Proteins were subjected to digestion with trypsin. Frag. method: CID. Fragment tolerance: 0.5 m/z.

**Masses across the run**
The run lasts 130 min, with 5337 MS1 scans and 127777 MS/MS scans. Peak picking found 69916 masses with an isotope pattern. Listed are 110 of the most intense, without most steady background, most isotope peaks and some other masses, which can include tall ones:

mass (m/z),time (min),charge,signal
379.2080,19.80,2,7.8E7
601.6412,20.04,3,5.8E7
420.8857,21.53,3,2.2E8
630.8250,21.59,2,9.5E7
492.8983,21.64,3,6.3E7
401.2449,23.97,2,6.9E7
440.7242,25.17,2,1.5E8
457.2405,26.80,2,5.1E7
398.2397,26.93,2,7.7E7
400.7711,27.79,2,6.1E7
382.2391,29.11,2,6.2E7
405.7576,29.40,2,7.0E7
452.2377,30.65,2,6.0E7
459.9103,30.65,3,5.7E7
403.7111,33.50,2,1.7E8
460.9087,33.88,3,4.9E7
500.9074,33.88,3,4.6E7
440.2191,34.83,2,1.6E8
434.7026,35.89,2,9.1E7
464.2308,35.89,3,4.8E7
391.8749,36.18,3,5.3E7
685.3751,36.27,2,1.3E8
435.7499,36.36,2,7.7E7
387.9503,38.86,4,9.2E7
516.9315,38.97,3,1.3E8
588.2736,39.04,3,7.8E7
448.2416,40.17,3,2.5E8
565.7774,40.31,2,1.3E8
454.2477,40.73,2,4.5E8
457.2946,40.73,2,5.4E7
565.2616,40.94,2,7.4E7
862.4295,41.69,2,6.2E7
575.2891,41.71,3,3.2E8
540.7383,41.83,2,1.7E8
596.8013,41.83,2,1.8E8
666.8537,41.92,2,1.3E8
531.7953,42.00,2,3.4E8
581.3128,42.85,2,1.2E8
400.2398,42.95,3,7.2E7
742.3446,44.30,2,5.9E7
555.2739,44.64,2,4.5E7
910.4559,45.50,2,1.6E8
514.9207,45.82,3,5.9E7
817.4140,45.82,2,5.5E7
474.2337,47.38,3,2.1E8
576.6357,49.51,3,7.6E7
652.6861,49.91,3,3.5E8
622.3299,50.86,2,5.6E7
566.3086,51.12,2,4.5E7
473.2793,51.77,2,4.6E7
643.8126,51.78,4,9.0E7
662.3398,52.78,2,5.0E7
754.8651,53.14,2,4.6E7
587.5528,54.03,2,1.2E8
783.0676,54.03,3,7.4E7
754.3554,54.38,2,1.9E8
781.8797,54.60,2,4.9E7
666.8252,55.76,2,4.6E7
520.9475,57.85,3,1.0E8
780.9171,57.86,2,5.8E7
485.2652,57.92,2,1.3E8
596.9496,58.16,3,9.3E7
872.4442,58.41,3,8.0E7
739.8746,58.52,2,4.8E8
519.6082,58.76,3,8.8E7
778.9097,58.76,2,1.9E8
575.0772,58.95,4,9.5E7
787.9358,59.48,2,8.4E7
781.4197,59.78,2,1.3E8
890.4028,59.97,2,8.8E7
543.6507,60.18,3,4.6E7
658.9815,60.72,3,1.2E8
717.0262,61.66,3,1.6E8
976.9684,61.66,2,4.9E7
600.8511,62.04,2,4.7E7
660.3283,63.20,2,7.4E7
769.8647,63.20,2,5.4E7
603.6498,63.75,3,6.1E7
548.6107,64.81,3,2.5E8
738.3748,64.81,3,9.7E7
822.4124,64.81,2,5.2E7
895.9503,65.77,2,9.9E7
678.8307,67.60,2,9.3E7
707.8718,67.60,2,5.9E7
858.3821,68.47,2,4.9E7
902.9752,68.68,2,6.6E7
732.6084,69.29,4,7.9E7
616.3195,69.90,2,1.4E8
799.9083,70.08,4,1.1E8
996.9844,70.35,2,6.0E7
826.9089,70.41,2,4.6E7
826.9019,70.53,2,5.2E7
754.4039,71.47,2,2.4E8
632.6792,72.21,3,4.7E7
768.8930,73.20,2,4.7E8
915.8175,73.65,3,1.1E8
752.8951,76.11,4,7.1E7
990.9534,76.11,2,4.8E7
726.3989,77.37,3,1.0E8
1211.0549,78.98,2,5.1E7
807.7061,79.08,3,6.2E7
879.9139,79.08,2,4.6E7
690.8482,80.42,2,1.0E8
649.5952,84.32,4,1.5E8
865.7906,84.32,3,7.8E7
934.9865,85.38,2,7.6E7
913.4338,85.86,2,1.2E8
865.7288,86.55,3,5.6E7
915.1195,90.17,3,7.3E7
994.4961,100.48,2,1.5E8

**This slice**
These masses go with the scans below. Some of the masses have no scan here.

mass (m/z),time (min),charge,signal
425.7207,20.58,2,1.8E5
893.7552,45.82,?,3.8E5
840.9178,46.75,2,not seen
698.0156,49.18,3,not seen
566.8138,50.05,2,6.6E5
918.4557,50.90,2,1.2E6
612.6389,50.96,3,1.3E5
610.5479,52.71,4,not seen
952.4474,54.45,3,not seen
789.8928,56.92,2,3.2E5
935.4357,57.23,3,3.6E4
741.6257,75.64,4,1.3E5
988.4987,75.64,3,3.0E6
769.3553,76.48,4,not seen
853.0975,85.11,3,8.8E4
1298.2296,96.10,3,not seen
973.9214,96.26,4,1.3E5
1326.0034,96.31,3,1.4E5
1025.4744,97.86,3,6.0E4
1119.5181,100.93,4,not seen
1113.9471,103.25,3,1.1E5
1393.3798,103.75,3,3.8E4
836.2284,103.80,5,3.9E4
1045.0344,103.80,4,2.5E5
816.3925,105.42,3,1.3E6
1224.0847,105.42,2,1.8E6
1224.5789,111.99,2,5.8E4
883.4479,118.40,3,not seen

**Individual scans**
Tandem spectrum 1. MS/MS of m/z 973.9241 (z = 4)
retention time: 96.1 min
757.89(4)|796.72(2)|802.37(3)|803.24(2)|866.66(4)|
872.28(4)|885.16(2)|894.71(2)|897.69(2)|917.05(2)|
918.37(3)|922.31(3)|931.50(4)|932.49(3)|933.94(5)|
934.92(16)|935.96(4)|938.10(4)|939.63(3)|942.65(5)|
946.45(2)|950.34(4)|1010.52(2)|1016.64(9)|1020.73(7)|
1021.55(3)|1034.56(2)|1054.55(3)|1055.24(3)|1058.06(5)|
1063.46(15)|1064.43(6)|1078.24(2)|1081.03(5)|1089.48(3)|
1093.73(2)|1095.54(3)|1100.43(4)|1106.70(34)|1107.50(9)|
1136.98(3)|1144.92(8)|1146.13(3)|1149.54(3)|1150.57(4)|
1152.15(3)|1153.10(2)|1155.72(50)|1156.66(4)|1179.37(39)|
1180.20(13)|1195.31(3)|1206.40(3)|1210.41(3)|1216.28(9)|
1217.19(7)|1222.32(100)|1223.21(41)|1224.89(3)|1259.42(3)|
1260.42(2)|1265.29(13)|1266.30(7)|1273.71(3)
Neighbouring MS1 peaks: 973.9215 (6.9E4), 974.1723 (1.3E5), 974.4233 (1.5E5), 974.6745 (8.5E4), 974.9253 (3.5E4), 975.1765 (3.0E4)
Labelled peaks: y14^2 or y21^3 (934.92), y15^2 (1016.64), y24^3 (1063.46), y25^3 (1106.70), y17^2 (1144.92), y26^3 (1155.72), y27^3 (1179.37), y28^3 (1222.32), y29^3 (1265.29)
ID: VEEAFEEEEFHEVQEYFEEEEFHEVEEFIR
Estimated probability: 0.99

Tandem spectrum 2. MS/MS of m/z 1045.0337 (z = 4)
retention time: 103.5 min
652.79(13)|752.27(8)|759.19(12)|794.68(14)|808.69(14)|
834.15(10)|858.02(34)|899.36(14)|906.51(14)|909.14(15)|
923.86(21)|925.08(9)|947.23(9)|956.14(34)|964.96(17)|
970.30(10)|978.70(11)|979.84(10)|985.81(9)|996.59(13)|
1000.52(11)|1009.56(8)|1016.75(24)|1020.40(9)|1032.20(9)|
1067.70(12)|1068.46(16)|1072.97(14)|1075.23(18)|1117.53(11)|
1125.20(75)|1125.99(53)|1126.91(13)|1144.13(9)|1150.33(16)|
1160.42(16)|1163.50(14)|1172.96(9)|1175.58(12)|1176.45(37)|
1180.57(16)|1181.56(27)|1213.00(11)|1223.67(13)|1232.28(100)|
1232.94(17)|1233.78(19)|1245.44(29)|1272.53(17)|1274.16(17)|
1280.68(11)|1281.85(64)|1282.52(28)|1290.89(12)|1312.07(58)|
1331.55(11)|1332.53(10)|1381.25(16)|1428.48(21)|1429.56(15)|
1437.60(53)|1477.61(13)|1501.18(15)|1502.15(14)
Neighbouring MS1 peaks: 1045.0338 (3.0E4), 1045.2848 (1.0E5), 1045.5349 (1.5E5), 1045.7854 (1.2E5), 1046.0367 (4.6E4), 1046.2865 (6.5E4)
Labelled peaks: y14^2 (794.68), b14^2 (808.69), b15^2 (858.02), b17^2 (964.96), y8 (978.70), y18^2 (1067.70), y19^2 (1125.20), y10 (1176.45), y20^2 (1181.56), y21^2 (1232.28), y22^2 (1281.85), y34^3 or b34^3 (1312.07), y23^2 (1331.55), b25^2 (1437.60), b26^2 (1501.18)
ID: MLLADQGQSWKEEVVTIDTWMQGLLKPTC(+57.02)LYGQLPK
Estimated probability: 0.90

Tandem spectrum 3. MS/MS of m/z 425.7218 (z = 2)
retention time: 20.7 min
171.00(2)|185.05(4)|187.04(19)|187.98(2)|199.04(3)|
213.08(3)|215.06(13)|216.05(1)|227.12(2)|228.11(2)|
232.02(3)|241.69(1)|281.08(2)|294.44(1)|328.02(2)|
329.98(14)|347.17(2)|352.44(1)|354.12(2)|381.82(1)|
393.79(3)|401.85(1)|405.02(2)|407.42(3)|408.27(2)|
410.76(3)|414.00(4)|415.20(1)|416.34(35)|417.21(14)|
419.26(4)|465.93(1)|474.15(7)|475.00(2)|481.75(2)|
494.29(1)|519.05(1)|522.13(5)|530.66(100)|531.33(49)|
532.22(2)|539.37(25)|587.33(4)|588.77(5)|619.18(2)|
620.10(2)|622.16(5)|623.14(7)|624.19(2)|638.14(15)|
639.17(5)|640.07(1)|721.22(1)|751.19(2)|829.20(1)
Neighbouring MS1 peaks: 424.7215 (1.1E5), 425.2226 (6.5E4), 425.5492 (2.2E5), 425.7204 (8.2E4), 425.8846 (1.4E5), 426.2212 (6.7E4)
Labelled peaks: none
ID: unknown

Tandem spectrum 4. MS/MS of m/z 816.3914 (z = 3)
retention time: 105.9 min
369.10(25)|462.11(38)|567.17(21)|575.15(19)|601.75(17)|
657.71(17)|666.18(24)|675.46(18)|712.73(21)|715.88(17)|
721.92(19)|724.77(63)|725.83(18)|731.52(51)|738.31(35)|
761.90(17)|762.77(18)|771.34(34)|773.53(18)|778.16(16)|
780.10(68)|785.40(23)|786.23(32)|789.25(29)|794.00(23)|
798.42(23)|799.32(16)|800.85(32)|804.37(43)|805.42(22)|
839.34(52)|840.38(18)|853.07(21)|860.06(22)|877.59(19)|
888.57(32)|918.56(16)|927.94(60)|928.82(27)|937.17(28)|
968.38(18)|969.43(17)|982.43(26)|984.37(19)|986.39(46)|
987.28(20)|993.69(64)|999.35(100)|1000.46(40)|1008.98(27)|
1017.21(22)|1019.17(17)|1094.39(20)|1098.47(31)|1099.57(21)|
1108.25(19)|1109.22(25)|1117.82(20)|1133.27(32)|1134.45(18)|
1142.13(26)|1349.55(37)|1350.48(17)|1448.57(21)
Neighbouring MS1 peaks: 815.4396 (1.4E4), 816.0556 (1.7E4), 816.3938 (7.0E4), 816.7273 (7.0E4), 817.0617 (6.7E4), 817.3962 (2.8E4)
Labelled peaks: y4 (462.11), b11^2 (567.17), y5 (575.15), b12-18^2 (601.75), y11^2 (657.71), b13-18^2 (666.18), b13^2 (675.46), b14-18^2 (715.88), b14^2 (724.77), y12^2 (731.52), y6 (738.31), b8 (786.23), y7 (839.34), y7 iso1 (840.38), y15^2 (888.57), b17-18^2 (927.94), b17^2 (937.17), b10-18 (968.38), b18-18^2 (984.37), b10 (986.39), b10 iso1 (987.28), b18^2 (993.69), y8 (999.35), y8 iso1 (1000.46), b20^2 (1094.39), y9 (1098.47), y9 iso1 (1099.57), y20^2 (1117.82), b21-18^2 (1142.13), b13 (1349.55), b13 iso1 (1350.48), b14 (1448.57)
ID: VNAEGTVDTVFSEVC(+57.02)TYLDSLK
Estimated probability: 0.99

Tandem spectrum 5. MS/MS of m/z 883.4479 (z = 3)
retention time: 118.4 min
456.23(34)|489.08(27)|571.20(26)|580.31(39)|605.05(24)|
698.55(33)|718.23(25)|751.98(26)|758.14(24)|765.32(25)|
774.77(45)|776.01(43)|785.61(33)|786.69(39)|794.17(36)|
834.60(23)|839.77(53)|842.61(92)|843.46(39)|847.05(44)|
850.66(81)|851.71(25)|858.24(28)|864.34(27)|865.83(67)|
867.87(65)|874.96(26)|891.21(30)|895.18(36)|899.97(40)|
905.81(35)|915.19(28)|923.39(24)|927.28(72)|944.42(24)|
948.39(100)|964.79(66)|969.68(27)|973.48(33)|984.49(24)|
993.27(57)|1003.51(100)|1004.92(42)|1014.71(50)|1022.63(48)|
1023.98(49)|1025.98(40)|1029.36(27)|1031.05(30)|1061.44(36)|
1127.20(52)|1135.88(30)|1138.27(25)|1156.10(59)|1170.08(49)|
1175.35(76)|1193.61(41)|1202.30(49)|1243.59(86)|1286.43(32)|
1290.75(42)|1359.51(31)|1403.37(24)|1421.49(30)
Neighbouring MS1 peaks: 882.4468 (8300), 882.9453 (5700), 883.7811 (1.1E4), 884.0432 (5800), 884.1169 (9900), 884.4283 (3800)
Labelled peaks: a8 (834.60), y9 (948.39), y20^2 (1022.63), b20^2 (1023.98), y10 (1061.44), b12 (1290.75)
ID: DNDFLGLSADELIAIISSDGLNVEK
Estimated probability: 0.90

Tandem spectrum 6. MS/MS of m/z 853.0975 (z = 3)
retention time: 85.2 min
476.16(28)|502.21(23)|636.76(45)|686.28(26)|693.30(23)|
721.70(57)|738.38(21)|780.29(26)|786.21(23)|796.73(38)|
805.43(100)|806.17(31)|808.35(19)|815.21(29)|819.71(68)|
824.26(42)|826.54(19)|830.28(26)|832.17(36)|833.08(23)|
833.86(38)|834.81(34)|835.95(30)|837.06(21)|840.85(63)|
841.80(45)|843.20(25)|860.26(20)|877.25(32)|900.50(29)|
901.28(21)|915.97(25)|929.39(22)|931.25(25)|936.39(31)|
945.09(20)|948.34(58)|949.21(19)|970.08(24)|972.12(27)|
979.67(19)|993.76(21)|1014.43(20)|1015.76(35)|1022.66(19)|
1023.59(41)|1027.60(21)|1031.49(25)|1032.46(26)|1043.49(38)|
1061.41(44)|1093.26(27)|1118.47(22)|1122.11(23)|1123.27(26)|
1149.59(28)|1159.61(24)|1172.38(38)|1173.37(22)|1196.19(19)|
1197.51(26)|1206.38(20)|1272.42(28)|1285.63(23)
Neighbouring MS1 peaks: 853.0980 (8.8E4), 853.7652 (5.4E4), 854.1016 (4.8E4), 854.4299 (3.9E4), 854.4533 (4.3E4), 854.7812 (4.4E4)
Labelled peaks: y4 (502.21), b13^2 (636.76), y6 (686.28), b14^2 (693.30), y14^2 (805.43), y7 or b16^2 (815.21), y15^2 (840.85), b9-17 (860.26), b9 (877.25), y8 (929.39), b10-17 (931.25), b18^2 (936.39), b10 (948.34), b10 iso1 (949.21), y9 (1043.49), b21^2 or y20^2 (1093.26), y21^2 (1122.11), b22^2 (1149.59), y10 (1172.38), y10 iso1 (1173.37), b13 (1272.42), y11 (1285.63)
ID: TNVGDEGGFAPNILENNEALELLK
Estimated probability: 0.99

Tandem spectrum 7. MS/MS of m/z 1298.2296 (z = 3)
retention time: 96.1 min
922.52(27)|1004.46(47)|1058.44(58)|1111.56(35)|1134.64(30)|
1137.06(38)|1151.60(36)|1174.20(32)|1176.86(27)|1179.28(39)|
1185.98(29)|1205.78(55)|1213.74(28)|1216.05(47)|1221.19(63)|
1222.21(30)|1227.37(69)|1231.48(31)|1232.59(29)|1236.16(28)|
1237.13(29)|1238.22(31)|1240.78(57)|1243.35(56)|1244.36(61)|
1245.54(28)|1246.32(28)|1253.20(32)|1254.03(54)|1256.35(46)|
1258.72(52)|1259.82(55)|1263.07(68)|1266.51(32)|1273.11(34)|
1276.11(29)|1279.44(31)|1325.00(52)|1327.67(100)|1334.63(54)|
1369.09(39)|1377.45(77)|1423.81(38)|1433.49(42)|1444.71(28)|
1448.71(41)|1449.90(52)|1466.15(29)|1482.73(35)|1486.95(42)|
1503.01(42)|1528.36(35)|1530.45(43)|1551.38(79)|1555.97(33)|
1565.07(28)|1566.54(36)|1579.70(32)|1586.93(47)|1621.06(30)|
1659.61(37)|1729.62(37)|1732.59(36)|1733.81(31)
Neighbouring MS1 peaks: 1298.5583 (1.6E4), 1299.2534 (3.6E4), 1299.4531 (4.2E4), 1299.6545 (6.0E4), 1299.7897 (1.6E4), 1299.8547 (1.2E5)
Labelled peaks: b15-18^2 (922.52), y8 (1058.44), y18-17^2 or y18-18^2 (1185.98), y9 (1205.78), y20^2 (1327.67), y10 (1334.63), b23^2 (1486.95), y23^2 (1530.45), b24^2 (1551.38), y25^2 (1659.61), b27^2 (1729.62), b14 or y26^2 (1732.59)
ID: VEEAFEEEEFHEVQEYFEEEEFHEVEEFIR
Estimated probability: 0.90

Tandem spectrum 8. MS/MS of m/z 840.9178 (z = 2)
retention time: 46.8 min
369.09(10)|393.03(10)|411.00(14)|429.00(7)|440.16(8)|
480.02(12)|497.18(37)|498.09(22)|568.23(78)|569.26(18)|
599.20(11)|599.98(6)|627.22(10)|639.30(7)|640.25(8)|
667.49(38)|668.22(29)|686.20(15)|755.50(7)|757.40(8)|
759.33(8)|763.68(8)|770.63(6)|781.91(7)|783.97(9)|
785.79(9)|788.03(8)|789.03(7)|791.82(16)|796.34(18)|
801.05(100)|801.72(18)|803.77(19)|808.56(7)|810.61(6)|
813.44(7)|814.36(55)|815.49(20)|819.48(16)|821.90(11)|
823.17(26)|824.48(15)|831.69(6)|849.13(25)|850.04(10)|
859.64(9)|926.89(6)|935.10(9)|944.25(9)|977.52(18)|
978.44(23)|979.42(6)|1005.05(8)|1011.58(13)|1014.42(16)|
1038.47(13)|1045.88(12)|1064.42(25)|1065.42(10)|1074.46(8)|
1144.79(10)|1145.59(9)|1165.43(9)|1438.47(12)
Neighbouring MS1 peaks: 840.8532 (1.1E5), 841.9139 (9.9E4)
Labelled peaks: b4-18 (411.00), b4 (429.00), y4 (497.18), y5 (568.23), y5 iso1 (569.26), b6-18 (599.20), y6 (667.49), b7-18 (686.20), y7 (814.36), y7 iso1 (815.49), prec-18^2 (831.69), b8-18 (849.13), b8-18 iso1 (850.04), y8 (977.52), b9 (1014.42), y9 (1064.42), y9 iso1 (1065.42), y10 (1165.43)
ID: (-17.03)-QESTSTSYFVAPRPK
Estimated probability: 0.99

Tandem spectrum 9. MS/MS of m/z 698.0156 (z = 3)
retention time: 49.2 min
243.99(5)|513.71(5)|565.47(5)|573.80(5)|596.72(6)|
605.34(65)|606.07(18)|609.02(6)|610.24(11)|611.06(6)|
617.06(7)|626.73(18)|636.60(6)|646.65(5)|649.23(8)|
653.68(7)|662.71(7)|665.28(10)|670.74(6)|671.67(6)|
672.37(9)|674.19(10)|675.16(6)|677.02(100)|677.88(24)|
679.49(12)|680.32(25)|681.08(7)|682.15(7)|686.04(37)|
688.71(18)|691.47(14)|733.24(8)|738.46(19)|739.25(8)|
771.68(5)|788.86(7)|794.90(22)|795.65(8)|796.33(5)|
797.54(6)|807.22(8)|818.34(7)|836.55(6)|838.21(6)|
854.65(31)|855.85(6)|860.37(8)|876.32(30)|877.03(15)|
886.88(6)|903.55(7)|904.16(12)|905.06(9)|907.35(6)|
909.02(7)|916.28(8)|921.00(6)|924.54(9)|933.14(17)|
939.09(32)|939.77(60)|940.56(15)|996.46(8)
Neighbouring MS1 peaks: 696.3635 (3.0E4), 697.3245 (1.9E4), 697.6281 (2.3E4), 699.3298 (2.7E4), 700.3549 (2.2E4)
Labelled peaks: b11^2 or y11^2 (649.23), y6-18 (665.28), b6 (680.32), y7 (796.33), b14^2 (836.55), y16^2 (933.14)
ID: RAVSHEDQFLLLDFHAHG
Estimated probability: 0.90

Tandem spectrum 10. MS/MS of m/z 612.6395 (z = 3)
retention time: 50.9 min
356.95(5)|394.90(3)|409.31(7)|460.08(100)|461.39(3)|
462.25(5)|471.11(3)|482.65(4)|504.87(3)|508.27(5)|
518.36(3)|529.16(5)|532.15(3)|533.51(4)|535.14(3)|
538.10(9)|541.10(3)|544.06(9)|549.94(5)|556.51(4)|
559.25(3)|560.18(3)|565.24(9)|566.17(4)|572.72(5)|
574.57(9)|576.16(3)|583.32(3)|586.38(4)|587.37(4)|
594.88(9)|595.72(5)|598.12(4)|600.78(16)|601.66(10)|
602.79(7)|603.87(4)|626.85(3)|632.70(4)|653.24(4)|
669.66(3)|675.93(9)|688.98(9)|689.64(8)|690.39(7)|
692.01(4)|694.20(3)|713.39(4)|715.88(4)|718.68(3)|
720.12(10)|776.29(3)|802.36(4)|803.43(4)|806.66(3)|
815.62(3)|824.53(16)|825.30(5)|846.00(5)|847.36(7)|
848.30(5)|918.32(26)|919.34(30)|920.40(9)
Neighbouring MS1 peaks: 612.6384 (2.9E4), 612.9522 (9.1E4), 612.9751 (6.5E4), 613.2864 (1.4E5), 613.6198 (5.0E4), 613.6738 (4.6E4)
Labelled peaks: b5 (460.08), y5 (529.16), b6 (559.25), b12-18^2 (565.24), b12^2 (574.57), y13^2 (688.98), y7 (802.36), y16^2 (824.53)
ID: STPSSVSTVSTIC(+57.02)PGDLK
Estimated probability: 0.99

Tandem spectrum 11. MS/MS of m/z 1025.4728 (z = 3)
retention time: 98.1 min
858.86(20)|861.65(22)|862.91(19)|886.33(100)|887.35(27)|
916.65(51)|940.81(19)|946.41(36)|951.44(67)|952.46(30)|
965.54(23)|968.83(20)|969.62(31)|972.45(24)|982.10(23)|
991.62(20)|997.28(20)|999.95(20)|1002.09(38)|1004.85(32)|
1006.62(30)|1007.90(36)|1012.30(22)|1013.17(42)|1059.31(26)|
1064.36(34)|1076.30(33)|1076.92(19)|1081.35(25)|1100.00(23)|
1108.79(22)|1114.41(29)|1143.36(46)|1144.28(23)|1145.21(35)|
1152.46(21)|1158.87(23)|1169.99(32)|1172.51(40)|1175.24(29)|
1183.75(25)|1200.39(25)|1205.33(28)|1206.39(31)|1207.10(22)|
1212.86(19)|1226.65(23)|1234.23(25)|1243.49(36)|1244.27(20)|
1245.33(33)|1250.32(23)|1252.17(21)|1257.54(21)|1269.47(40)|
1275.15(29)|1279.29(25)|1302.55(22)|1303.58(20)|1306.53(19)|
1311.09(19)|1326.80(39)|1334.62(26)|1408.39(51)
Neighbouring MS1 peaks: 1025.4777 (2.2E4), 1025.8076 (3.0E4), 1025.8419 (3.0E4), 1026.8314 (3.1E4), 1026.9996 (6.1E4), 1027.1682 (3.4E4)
Labelled peaks: b8 (946.41), y17^2 (951.44), y18^2 (1007.90), b9 (1059.31), y19^2 (1064.36), y20^2 (1100.00), y9 (1143.36), y9 iso1 (1144.28), b10 (1172.51), y10 (1200.39), b11 (1243.49)
ID: MKEEEVEALLAGQEDSNGC(+57.02)INYEAFVK at M+1
Estimated probability: 0.45

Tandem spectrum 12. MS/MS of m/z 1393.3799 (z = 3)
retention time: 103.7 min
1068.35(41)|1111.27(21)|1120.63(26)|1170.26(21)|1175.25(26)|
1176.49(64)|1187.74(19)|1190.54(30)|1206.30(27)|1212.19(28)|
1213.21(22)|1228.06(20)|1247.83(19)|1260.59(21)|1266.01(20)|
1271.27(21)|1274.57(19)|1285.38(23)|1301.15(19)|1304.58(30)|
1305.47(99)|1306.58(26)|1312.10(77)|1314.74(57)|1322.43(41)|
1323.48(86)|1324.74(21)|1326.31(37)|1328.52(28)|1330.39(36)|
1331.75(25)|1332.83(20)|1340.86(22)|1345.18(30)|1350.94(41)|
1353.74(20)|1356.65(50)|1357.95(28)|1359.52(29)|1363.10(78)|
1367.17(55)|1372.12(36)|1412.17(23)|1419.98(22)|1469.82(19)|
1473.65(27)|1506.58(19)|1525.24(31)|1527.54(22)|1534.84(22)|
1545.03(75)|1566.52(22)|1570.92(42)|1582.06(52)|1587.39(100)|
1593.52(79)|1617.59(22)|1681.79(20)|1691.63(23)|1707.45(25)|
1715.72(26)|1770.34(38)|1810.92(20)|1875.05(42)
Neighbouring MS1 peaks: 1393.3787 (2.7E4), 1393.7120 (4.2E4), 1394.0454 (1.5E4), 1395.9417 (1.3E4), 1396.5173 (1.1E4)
Labelled peaks: y10 (1176.49), y31^3 (1212.19), y11 (1304.58), b34^3 or y34^3 (1312.10), y27^2 (1617.59), y32^2 (1875.05)
ID: MLLADQGQSWKEEVVTIDTWMQGLLKPTC(+57.02)LYGQLPK at M+1
Estimated probability: 0.60

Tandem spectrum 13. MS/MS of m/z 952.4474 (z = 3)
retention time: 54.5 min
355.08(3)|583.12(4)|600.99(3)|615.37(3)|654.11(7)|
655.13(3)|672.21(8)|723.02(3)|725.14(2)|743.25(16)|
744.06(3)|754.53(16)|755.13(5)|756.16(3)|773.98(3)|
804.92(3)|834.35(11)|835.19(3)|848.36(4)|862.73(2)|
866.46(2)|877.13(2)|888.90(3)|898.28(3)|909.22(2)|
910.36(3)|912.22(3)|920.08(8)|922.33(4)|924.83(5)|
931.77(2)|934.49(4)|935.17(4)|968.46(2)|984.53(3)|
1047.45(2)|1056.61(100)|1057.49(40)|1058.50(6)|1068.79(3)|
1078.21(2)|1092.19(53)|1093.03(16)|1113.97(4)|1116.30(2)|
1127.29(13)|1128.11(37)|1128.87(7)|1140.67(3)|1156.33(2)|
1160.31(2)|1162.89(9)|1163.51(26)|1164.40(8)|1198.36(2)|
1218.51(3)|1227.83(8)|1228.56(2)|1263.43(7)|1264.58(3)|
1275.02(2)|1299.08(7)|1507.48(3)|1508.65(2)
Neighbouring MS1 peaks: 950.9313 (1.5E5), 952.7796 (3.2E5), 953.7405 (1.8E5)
Labelled peaks: b7 (672.21), b8 (743.25), b8 iso1 (744.06), y19^2 (1056.61), y20^2 (1092.19), y21^2 (1127.29), y22^2 (1163.51), y23^2 (1227.83)
ID: EEAAEAAAPASQNGDDLENLEDPEKLK at M+1
Estimated probability: 0.75
Close rivals: EEAAEAAAPASQN(+0.98)GDDLENLEDPEKLK (0.10)

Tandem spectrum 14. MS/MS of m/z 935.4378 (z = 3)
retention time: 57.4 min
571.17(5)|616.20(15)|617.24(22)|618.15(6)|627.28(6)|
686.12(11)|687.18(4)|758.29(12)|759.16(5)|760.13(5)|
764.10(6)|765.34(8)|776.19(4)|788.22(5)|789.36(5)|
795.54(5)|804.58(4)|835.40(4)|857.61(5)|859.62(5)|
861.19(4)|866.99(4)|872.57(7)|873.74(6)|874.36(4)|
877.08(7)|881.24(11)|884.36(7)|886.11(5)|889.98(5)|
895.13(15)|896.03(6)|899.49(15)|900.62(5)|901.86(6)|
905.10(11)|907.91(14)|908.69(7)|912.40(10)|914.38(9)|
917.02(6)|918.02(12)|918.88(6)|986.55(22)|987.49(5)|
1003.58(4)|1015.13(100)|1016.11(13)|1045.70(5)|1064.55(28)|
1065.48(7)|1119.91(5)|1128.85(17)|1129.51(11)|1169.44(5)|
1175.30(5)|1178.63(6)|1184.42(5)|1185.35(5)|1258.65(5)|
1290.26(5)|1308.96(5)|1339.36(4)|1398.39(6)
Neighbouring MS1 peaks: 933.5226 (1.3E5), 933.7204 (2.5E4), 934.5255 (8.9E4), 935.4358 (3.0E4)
Labelled peaks: y7 (617.24), y7 iso1 (618.15), b17^2 (758.29), y22^2 (895.13), b21-17^2 or b21-18^2 (907.91), b10 (914.38), b11 (1015.13), b11 iso1 (1016.11), b27^2 (1129.51)
ID: AAGDGDVKLSTLGSGGESGGDGSPGGAGATAAR at M+1
Estimated probability: 0.30

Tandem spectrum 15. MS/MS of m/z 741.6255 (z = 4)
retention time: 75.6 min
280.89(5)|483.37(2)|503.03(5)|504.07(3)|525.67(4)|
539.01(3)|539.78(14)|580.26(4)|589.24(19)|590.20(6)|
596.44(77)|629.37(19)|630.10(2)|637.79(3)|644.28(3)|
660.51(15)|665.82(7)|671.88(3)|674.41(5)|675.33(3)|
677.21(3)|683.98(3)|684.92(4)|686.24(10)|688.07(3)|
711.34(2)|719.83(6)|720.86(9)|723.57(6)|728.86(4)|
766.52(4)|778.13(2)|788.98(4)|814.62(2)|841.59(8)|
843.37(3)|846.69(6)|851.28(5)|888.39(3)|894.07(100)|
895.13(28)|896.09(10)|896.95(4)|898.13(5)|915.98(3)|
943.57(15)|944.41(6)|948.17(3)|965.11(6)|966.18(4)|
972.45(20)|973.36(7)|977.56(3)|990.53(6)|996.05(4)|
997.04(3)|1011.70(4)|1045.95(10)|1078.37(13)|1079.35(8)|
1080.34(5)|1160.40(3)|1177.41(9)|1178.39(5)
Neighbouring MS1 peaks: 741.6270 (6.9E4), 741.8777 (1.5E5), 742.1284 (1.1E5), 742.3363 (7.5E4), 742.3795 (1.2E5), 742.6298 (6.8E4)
Labelled peaks: b10^2 (539.78), b11^2 (589.24), y16^3 (596.44), y17^3 (629.37), y6 (683.98), y16^2 (894.07), y17^2 (943.57), b9-17 (948.17), b9 (965.11), b9 iso1 (966.18), b10 (1078.37), b10 iso1 (1079.35), b11 (1177.41), b11 iso1 (1178.39)
ID: YASICQQNGIVPIVEPEILPDGDHDLK
Estimated probability: 0.90

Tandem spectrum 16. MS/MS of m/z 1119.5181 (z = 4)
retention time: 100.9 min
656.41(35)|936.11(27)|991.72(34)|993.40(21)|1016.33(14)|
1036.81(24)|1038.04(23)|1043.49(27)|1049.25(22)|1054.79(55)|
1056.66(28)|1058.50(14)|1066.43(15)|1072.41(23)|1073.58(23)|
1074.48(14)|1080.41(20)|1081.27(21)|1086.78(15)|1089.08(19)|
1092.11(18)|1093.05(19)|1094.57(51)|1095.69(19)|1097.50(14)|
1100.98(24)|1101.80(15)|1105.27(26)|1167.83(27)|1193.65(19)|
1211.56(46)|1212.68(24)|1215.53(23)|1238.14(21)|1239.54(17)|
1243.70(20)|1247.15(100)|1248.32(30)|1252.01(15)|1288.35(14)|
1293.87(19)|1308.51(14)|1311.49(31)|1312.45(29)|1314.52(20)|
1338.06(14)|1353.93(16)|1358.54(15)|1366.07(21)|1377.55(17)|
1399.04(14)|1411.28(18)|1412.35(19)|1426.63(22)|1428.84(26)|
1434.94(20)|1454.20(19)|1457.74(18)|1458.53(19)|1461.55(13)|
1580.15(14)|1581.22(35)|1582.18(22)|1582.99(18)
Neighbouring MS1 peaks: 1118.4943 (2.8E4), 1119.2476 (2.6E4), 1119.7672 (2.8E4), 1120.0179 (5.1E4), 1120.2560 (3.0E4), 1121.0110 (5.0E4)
Labelled peaks: y19^2 (1094.57), y10 or y21^2 (1211.56), y22^2 (1247.15), b25^2 (1338.06), y24^2 (1353.93), y12 (1458.53)
ID: TSVSEMLETLSDDDFVNVASFN(+0.98)SNAQDVSC(+57.02)FQHLVQANVR
Estimated probability: 0.25
Close rivals: TSVSEMLETLSDDDFVNVASFNSNAQDVSC(+57.02)FQHLVQAN(+0.98)VR (0.15); TSVSEMLETLSDDDFVNVASFNSNAQDVSC(+57.02)FQ(+0.98)HLVQANVR (0.10); TSVSEMLETLSDDDFVNVASFNSNAQDVSC(+57.02)FQHLVQ(+0.98)ANVR (0.05)

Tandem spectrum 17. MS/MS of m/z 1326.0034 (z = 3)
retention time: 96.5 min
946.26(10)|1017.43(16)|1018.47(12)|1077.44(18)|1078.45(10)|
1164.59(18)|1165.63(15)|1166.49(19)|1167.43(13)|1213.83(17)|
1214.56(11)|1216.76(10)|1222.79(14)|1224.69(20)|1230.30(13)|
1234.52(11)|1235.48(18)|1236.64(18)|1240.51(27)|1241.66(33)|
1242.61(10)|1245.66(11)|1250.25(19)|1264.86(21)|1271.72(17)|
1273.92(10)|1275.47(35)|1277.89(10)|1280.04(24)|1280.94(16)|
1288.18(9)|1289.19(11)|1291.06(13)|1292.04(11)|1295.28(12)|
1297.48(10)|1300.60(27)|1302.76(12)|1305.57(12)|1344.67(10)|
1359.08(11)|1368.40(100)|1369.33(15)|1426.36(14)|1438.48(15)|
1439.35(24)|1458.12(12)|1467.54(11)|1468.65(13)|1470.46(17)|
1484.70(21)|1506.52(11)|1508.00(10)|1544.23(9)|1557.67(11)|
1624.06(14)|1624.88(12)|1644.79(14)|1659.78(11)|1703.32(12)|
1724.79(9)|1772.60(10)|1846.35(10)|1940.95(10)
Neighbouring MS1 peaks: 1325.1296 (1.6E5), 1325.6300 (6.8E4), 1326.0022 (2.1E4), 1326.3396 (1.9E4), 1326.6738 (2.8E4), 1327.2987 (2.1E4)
Labelled peaks: y9 (1077.44), y9 iso1 (1078.45), y22^2 (1234.52), b13 (1240.51), y23^2 (1291.06), b14 (1297.48), y11 (1305.57), y25^2 (1368.40), y27^2 (1467.54), y30^2 (1624.06)
ID: NAVGSVSNPSEVVGPITC(+57.02)IDSYGGPVIDLPLEYTEVVK at M+1
Estimated probability: 0.55

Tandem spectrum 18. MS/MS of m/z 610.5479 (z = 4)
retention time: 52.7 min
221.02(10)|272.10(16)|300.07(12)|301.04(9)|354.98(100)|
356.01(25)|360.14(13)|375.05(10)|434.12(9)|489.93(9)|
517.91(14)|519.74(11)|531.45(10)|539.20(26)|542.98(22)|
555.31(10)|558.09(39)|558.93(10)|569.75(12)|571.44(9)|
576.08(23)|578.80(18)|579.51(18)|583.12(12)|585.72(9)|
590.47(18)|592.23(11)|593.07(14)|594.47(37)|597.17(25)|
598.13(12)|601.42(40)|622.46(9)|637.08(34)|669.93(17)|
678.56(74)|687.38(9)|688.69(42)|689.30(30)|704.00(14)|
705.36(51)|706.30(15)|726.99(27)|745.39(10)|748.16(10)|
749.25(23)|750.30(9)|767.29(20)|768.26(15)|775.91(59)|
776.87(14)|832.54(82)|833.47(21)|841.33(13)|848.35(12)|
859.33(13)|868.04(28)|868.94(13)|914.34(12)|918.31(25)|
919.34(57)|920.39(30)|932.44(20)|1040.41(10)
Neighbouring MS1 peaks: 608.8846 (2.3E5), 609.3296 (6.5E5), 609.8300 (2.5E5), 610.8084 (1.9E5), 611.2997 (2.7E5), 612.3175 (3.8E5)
Labelled peaks: y3 (360.14), y5 (576.08), y6 (705.36), y6 iso1 (706.30), y13^2 (745.39), b13^2 (775.91), b14^2 (832.54), b15^2 (868.04), b16^2 (932.44), b18^2 (1040.41)
ID: IQHELEEAEERADIAESQ(+0.98)VNK
Estimated probability: 0.35
Close rivals: LQHELEEAEERADIAESQ(+0.98)VNK (0.35); IQHELEEAEERADIAESQVN(+0.98)K (0.10)

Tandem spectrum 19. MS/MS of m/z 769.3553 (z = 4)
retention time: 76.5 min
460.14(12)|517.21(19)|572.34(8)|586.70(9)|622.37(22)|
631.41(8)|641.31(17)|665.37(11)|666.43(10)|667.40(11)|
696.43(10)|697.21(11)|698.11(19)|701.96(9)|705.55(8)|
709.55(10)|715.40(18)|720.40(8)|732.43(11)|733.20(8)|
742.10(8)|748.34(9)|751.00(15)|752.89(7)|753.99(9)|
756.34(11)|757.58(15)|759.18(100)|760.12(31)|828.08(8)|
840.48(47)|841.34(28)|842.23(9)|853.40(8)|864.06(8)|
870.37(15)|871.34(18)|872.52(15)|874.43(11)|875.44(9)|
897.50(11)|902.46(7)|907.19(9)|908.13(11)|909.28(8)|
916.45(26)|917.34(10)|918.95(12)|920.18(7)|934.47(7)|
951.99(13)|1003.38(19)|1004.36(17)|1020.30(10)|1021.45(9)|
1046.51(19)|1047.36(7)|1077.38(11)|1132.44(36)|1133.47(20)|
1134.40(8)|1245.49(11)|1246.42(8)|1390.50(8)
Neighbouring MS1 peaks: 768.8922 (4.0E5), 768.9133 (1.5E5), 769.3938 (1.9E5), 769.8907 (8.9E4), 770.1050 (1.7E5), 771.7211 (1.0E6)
Labelled peaks: y9^2 (572.34), b10^2 (586.70), b11^2 (622.37), y12^2 (701.96), y6 (756.34), y13^2 (759.18), b15-18^2 (828.08), y7-17 (853.40), y7 (870.37), y16^2 (916.45), y17^2 (951.99), b19^2 (1046.51)
ID: MKEEEVEALLAGQEDSN(+0.98)GC(+57.02)INYEAFVK
Estimated probability: 0.75
Close rivals: MKEEEVEALLAGQ(+0.98)EDSNGC(+57.02)INYEAFVK (0.10)

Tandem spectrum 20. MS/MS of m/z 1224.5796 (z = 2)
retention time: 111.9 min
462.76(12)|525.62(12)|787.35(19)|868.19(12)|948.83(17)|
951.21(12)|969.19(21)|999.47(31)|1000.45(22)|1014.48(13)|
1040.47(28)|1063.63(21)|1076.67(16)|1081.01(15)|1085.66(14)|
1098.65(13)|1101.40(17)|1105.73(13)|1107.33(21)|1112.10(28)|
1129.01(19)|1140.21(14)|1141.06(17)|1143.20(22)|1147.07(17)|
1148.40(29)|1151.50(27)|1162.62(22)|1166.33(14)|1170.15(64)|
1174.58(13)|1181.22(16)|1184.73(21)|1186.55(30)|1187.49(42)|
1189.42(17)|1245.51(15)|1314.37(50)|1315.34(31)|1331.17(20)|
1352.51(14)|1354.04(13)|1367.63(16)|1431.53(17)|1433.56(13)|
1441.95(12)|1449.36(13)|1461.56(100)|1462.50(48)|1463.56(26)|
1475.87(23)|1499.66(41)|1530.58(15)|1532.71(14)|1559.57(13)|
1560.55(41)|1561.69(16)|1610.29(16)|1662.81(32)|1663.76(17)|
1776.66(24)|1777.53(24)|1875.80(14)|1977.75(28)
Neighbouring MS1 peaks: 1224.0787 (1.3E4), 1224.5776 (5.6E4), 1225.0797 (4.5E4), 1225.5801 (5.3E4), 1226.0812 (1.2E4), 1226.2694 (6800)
Labelled peaks: b8 (787.35), b10-18 (969.19), y8 (999.47), y8 iso1 (1000.45), y9 (1098.65), y11 (1314.37), y11 iso1 (1315.34), b14-18 (1431.53), b14 (1449.36), y12 (1461.56), y12 iso1 (1462.50), y13 (1560.55), y13 iso1 (1561.69), y15 (1776.66), y15 iso1 (1777.53), y16 (1875.80)
ID: VN(+0.98)AEGTVDTVFSEVC(+57.02)TYLDSLK
Estimated probability: 0.75

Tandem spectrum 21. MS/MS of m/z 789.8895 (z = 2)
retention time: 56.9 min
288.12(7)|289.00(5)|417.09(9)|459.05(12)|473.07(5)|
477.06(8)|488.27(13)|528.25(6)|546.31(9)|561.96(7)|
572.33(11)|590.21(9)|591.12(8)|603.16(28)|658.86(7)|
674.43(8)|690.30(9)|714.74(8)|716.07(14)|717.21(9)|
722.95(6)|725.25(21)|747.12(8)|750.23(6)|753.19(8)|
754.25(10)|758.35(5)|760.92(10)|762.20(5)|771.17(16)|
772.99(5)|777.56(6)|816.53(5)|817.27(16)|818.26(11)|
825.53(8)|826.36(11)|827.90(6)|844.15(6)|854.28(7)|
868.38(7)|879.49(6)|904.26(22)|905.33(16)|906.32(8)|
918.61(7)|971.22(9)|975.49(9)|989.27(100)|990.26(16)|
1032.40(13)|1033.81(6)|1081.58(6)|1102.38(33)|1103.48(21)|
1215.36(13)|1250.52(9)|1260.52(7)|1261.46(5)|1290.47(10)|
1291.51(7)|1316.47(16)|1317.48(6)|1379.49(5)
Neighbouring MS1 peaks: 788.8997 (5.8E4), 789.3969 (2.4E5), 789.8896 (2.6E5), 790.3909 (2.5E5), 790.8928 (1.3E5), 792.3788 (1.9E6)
Labelled peaks: y2 (288.12), y3 (417.09), y4 (488.27), b5-18 (528.25), b5 (546.31), y5 (603.16), b6 (674.43), y12^2 (690.30), y6 (716.07), y7 (817.27), b8-18 (844.15), y8 (904.26), y8 iso1 (905.33), b9 (975.49), y9 (1032.40), y11 (1250.52), b12 (1290.47), b12 iso1 (1291.51), y12 (1379.49)
ID: VVESMQSTLDAEIR at M+1
Estimated probability: 0.40

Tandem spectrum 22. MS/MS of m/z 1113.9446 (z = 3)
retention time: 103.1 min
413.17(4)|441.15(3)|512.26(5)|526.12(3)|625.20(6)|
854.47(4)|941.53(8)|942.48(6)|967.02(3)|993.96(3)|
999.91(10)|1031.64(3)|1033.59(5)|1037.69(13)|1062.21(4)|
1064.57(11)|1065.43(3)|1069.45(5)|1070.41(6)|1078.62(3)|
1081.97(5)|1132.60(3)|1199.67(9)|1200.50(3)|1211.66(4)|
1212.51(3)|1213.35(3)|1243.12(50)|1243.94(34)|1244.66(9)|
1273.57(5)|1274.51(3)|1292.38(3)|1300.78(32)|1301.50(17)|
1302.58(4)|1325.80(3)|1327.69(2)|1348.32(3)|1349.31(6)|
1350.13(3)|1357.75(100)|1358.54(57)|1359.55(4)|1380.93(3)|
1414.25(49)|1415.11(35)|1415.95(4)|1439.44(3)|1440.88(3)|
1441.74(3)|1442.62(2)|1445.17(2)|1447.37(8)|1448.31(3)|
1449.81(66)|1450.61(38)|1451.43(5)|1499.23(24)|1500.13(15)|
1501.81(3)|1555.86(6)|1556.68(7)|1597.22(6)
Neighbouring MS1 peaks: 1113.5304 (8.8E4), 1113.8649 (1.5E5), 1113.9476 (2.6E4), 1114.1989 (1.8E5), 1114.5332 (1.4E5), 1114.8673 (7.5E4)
Labelled peaks: none
ID: not identified

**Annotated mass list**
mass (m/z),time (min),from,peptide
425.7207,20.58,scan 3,no label
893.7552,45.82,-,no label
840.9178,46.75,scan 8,(-17.03)-QESTSTSYFVAPRPK
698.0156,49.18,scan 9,RAVSHEDQFLLLDFHAHG
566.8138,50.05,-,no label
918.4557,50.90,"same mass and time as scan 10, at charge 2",STPSSVSTVSTIC(+57.02)PGDLK
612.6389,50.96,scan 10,STPSSVSTVSTIC(+57.02)PGDLK
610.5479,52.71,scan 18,IQHELEEAEERADIAESQ(+0.98)VNK (only a guess)
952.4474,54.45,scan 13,EEAAEAAAPASQNGDDLENLEDPEKLK at M+1 (uncertain)
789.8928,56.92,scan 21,VVESMQSTLDAEIR at M+1 (only a guess)
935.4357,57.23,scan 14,AAGDGDVKLSTLGSGGESGGDGSPGGAGATAAR at M+1 (only a guess)
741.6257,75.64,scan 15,YASICQQNGIVPIVEPEILPDGDHDLK
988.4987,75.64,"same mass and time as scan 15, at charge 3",YASICQQNGIVPIVEPEILPDGDHDLK
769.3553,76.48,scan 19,MKEEEVEALLAGQEDSN(+0.98)GC(+57.02)INYEAFVK (site uncertain)
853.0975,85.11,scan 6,TNVGDEGGFAPNILENNEALELLK
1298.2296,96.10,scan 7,VEEAFEEEEFHEVQEYFEEEEFHEVEEFIR
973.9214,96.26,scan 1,VEEAFEEEEFHEVQEYFEEEEFHEVEEFIR
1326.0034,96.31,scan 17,NAVGSVSNPSEVVGPITC(+57.02)IDSYGGPVIDLPLEYTEVVK at M+1 (uncertain)
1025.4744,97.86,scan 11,MKEEEVEALLAGQEDSNGC(+57.02)INYEAFVK at M+1 (only a guess)
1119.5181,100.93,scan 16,TSVSEMLETLSDDDFVNVASFN(+0.98)SNAQDVSC(+57.02)FQHLVQANVR (only a guess)
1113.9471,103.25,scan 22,no label
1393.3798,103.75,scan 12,MLLADQGQSWKEEVVTIDTWMQGLLKPTC(+57.02)LYGQLPK at M+1 (uncertain)
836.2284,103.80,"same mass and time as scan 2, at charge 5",MLLADQGQSWKEEVVTIDTWMQGLLKPTC(+57.02)LYGQLPK
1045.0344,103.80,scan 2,MLLADQGQSWKEEVVTIDTWMQGLLKPTC(+57.02)LYGQLPK
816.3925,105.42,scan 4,VNAEGTVDTVFSEVC(+57.02)TYLDSLK
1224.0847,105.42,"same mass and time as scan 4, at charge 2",VNAEGTVDTVFSEVC(+57.02)TYLDSLK
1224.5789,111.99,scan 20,VN(+0.98)AEGTVDTVFSEVC(+57.02)TYLDSLK (uncertain)
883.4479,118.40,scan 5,DNDFLGLSADELIAIISSDGLNVEK